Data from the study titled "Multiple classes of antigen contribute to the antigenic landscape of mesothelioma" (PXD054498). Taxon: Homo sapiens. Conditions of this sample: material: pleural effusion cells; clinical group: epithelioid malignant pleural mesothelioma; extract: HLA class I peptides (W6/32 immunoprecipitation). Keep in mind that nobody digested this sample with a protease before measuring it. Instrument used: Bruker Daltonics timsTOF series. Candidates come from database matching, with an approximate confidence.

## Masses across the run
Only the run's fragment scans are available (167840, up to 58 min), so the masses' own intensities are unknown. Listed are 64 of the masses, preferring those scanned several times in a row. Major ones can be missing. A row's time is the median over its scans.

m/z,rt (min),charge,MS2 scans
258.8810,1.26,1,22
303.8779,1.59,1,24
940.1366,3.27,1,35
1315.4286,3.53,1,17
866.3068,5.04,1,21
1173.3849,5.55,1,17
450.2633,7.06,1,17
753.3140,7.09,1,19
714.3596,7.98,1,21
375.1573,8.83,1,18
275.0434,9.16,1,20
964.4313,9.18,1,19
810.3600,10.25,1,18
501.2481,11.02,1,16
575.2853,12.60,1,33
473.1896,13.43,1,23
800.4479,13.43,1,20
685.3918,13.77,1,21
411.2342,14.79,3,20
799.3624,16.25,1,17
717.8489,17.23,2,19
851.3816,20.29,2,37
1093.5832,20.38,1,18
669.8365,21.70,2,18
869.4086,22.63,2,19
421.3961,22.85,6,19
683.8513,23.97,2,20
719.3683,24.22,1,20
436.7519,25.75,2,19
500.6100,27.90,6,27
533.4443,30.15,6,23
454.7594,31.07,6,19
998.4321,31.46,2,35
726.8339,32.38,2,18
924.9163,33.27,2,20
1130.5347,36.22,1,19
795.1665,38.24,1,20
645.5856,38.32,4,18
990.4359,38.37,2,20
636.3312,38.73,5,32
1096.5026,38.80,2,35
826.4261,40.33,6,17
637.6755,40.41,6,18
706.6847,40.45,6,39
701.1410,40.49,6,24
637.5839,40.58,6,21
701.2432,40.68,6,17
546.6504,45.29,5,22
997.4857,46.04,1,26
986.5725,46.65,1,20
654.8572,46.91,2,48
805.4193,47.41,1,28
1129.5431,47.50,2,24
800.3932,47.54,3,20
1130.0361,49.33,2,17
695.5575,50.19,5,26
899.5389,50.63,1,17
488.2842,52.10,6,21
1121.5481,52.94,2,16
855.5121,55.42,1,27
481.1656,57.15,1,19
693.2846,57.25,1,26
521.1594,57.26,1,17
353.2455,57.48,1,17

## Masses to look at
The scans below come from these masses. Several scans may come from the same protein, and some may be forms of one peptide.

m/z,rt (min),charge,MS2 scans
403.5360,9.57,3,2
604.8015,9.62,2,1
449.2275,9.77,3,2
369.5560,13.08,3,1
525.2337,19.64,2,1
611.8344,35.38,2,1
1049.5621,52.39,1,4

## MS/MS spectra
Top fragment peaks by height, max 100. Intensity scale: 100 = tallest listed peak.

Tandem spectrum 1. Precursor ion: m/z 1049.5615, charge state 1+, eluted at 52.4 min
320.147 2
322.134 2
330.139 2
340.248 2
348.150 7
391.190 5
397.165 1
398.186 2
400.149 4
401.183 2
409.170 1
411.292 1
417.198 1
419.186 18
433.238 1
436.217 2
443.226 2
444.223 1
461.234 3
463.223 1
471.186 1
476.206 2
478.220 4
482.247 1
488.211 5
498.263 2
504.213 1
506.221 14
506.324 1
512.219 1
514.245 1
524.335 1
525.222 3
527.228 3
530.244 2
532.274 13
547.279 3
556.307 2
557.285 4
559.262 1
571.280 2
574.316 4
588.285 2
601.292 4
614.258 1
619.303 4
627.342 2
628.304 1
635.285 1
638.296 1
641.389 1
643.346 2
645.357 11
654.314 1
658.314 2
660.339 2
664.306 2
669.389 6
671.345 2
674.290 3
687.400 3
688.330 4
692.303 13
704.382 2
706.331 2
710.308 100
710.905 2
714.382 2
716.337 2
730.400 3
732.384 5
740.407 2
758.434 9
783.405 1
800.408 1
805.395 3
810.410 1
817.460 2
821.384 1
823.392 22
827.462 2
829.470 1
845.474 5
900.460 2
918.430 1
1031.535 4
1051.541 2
Peptide call: IIIPSYASW
Confidence: 0.99
Ions assigned:
322.134 → internal SYA
330.139 → internal PSY-H2O
340.248 → b3
348.150 → internal PSY
409.170 → internal SYAS
419.186 → internal PSYA
461.234 → internal IPSY
506.221 → internal PSYAS
506.324 → b5-H2O
524.335 → b5
669.389 → b6-H2O
687.400 → b6
692.303 → y6-H2O
710.308 → y6
758.434 → b7
805.395 → y7-H2O
823.392 → y7
827.462 → b8-H2O
845.474 → b8
1031.535 → prec-H2O

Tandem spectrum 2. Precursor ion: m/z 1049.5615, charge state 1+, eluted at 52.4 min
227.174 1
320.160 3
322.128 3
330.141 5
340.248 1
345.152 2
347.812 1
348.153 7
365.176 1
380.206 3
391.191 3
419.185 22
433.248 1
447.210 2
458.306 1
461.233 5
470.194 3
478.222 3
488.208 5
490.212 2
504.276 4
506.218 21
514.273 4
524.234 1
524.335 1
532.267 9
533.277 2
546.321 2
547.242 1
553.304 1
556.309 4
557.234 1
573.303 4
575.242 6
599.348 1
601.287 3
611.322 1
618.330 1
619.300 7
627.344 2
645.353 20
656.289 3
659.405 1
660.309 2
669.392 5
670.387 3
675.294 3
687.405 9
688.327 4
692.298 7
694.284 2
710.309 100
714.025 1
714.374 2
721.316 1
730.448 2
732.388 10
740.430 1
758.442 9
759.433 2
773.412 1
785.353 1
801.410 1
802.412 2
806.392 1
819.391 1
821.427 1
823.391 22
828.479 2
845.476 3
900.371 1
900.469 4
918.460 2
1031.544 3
The same precursor as scan 1 and at about the same time. Recurring here: that scan's b5, b6, b7, b8, y6 and y7.
Peptide call: IIIPSYASW
Confidence: 0.99
Ions assigned:
227.174 → b2
330.141 → internal PSY-H2O
345.152 → y3-H2O
348.153 → internal PSY
419.185 → internal PSYA
461.233 → internal IPSY
506.218 → internal PSYAS
524.335 → b5
659.405 → a6
669.392 → b6-H2O
670.387 → b6-H2O M+1
687.405 → b6
692.298 → y6-H2O
710.309 → y6
730.448 → a7
740.430 → b7-H2O
758.442 → b7
759.433 → b7 M+1
823.391 → y7
845.476 → b8
918.460 → y8-H2O
1031.544 → prec-H2O

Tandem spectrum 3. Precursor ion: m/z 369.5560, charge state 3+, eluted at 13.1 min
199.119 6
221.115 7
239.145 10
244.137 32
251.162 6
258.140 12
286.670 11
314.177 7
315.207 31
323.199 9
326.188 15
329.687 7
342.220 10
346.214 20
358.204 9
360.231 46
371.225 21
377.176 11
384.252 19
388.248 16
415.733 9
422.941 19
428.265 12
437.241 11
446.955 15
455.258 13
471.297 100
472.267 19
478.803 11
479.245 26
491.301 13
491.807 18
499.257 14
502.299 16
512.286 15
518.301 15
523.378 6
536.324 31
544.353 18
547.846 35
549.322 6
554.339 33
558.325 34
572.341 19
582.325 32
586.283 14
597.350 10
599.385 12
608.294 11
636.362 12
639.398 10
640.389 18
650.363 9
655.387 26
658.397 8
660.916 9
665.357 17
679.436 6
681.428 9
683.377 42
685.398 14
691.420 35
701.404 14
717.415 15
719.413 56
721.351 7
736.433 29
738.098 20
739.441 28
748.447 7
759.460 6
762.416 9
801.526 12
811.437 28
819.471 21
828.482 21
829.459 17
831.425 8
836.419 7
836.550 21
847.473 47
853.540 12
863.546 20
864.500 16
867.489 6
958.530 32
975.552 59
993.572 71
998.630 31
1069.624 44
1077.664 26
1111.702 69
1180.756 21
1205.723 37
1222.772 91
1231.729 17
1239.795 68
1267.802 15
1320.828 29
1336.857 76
Peptide call: SRVKTFQKL
Confidence: 0.98
Ions assigned:
244.137 → b2
286.670 → b5^2
315.207 → a3
326.188 → b3-NH3
371.225 → y3-NH3
377.176 → internal TFQ
388.248 → y3
415.733 → b7-NH3^2
471.297 → b4
518.301 → y4-NH3
544.353 → a5
554.339 → b5-H2O
572.341 → b5
636.362 → y5
691.420 → a6
701.404 → b6-H2O
719.413 → b6
819.471 → a7
829.459 → b7-H2O
847.473 → b7
863.546 → y7
958.530 → b8-NH3
975.552 → b8

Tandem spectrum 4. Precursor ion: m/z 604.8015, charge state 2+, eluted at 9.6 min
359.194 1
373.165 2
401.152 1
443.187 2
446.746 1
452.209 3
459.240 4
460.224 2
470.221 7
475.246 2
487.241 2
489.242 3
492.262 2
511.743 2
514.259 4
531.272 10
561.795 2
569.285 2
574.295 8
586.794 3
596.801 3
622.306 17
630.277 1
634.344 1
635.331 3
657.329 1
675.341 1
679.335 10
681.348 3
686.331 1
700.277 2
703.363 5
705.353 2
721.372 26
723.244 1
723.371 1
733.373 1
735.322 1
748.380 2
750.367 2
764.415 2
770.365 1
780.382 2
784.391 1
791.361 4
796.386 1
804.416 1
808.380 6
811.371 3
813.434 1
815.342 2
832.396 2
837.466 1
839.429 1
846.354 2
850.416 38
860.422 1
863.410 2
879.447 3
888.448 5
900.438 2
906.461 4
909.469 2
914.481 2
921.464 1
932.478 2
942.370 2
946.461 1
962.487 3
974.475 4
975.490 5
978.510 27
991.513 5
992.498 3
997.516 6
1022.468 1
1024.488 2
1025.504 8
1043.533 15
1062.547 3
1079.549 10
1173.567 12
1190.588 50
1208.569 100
Peptide call: ETKEVYRHF
Confidence: 0.99
Ions assigned:
359.194 → b3
459.240 → y3
470.221 → b4-H2O
531.272 → y8-H2O^2
569.285 → b5-H2O
622.306 → y4
721.372 → y5
750.367 → b6
832.396 → y6-H2O
850.416 → y6
888.448 → b7-H2O
906.461 → b7
978.510 → y7
1025.504 → b8-H2O
1043.533 → b8
1062.547 → y8-NH3
1079.549 → y8

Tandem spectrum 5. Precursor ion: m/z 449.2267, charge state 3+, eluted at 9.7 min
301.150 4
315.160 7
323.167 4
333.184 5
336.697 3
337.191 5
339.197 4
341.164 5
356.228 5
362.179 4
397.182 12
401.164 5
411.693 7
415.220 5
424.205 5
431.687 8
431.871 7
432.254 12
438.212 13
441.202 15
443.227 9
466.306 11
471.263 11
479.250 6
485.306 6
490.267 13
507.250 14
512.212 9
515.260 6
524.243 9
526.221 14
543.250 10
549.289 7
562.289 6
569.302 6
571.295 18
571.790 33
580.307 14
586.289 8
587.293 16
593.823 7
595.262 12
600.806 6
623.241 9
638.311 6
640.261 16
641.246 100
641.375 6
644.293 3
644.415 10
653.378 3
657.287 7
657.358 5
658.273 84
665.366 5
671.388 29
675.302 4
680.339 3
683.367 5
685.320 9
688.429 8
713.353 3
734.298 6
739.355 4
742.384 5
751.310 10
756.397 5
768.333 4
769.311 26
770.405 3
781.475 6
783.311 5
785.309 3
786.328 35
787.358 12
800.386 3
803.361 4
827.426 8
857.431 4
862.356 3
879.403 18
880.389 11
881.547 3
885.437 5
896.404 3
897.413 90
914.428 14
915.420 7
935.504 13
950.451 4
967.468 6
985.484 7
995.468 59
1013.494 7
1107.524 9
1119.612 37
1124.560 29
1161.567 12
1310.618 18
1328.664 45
Peptide call: QEREDQKVKW
Confidence: 0.99
Ions assigned:
333.184 → y2
356.228 → internal QKV
397.182 → b3-NH3
415.220 → y3-NH3
432.254 → y3
443.227 → prec-H2O^3
507.250 → b8^2
515.260 → a4
526.221 → b4-NH3
543.250 → b4
562.289 → b9-H2O^2
571.295 → b9^2
600.806 → y9-NH3^2
640.261 → b5-H2O
641.246 → b5-NH3
658.273 → b5
671.388 → y5-NH3
768.333 → b6-H2O
769.311 → b6-NH3
786.328 → b6
896.404 → b7-H2O
897.413 → b7-NH3
914.428 → b7
915.420 → b7 M+1
985.484 → a8
995.468 → b8-H2O
1013.494 → b8
1124.560 → b9-NH3

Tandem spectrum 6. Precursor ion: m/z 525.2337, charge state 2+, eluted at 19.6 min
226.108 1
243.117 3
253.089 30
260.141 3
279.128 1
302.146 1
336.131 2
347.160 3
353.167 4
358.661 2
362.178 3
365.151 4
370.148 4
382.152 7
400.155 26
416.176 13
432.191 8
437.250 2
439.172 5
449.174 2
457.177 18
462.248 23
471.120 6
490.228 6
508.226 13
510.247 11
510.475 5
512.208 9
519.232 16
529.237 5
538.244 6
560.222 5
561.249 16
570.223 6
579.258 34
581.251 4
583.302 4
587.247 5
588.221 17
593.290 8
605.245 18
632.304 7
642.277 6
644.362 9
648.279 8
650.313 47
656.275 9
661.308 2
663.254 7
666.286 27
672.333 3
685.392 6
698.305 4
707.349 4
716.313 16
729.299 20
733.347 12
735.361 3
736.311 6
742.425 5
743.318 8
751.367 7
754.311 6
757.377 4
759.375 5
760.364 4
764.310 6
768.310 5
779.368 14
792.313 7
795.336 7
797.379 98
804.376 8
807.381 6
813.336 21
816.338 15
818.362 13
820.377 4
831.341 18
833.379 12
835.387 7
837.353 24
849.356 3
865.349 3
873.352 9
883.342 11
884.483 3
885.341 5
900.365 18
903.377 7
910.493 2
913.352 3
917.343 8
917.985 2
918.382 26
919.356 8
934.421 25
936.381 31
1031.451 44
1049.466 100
Peptide call: DHFGMKDSL
Confidence: 0.99
Ions assigned:
253.089 → b2
336.131 → internal FGM
358.661 → b6^2
382.152 → b3-H2O
400.155 → b3
416.176 → b7^2
432.191 → internal GMKD
439.172 → b4-H2O
457.177 → b4
462.248 → y4
560.222 → a5
570.223 → b5-H2O
588.221 → b5
593.290 → y5
632.304 → y6-H2O
650.313 → y6
698.305 → b6-H2O
716.313 → b6
779.368 → y7-H2O
797.379 → y7
813.336 → b7-H2O
831.341 → b7
900.365 → b8-H2O
918.382 → b8
934.421 → y8
1049.466 → prec

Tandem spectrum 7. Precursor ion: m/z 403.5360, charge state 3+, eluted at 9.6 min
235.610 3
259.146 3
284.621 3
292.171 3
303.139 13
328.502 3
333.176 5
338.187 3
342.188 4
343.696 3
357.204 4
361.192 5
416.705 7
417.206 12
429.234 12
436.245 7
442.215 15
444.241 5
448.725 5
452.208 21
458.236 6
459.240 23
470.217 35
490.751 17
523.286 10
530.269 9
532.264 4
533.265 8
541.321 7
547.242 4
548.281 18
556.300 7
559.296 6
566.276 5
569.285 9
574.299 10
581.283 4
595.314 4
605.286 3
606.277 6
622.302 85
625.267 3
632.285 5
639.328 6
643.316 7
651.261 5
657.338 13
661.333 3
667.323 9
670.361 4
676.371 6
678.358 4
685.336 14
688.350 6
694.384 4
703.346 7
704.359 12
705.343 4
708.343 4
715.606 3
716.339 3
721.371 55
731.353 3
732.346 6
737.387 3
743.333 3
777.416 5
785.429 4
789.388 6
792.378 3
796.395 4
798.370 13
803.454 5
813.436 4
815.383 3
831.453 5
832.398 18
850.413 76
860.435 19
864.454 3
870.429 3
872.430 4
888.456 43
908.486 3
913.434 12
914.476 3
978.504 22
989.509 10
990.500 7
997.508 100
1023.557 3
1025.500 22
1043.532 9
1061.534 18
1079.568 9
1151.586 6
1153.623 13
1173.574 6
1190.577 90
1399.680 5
The same neutral mass as scan 4, in a different charge state and at about the same time. Shared peaks include scan 4's b8, y3, y4, y5, y6, y7 and y8.
Peptide call: ETKEVYRHF
Confidence: 0.99
Ions assigned:
235.610 → b4-H2O^2
303.139 → y2
357.204 → internal KEV
361.192 → y5^2
416.705 → y6-H2O^2
417.206 → y6-NH3^2
442.215 → y3-NH3
459.240 → y3
470.217 → b4-H2O
548.281 → internal EVYR
556.300 → internal VYRH
569.285 → b5-H2O
605.286 → y4-NH3
622.302 → y4
704.359 → y5-NH3
721.371 → y5
732.346 → b6-H2O
832.398 → y6-H2O
850.413 → y6
888.456 → b7-H2O
978.504 → y7
1025.500 → b8-H2O
1043.532 → b8
1061.534 → y8-H2O
1079.568 → y8

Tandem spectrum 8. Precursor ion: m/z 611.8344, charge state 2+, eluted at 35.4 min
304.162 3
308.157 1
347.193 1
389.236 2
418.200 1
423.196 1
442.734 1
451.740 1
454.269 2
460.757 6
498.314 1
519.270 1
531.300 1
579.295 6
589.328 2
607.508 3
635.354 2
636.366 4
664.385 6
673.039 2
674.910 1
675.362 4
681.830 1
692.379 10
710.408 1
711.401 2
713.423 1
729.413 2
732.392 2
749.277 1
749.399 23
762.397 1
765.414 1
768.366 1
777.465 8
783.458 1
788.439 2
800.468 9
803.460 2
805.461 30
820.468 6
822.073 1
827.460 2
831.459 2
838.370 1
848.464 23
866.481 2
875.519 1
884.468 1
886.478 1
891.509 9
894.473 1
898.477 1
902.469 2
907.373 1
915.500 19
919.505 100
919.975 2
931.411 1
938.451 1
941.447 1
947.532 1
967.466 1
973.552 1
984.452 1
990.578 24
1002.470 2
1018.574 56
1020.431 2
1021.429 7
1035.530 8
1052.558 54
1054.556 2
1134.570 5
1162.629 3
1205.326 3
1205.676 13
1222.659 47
Peptide call: AVHDRLLNVW
Confidence: 0.99
Ions assigned:
304.162 → y2
423.196 → b4
451.740 → b8-NH3^2
579.295 → b5
664.385 → a6
692.379 → b6
777.465 → a7
788.439 → b7-NH3
800.468 → y6
805.461 → b7
891.509 → a8
898.477 → y7-NH3
902.469 → b8-NH3
915.500 → y7
919.505 → b8
990.578 → a9
1018.574 → b9
1035.530 → y8-NH3
1052.558 → y8
1222.659 → prec

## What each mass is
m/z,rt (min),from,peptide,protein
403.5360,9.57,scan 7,ETKEVYRHF,WDR43
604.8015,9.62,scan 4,ETKEVYRHF,WDR43
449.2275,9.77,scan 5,QEREDQKVKW,SMNDC1
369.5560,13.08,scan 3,SRVKTFQKL,WDR43
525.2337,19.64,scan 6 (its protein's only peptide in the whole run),DHFGMKDSL,LHX9 (or a close relative) (rests on one peptide)
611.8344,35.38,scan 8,AVHDRLLNVW,WDR43
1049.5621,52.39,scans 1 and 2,IIIPSYASW,SMARCC1

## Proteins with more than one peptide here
- Scans 3, 4, 7 and 8: 3 peptides of WD repeat-containing protein 43 (WDR43, Q15061). These scans cover residues 196-204, 240-249 and 557-565 of its 677 residues.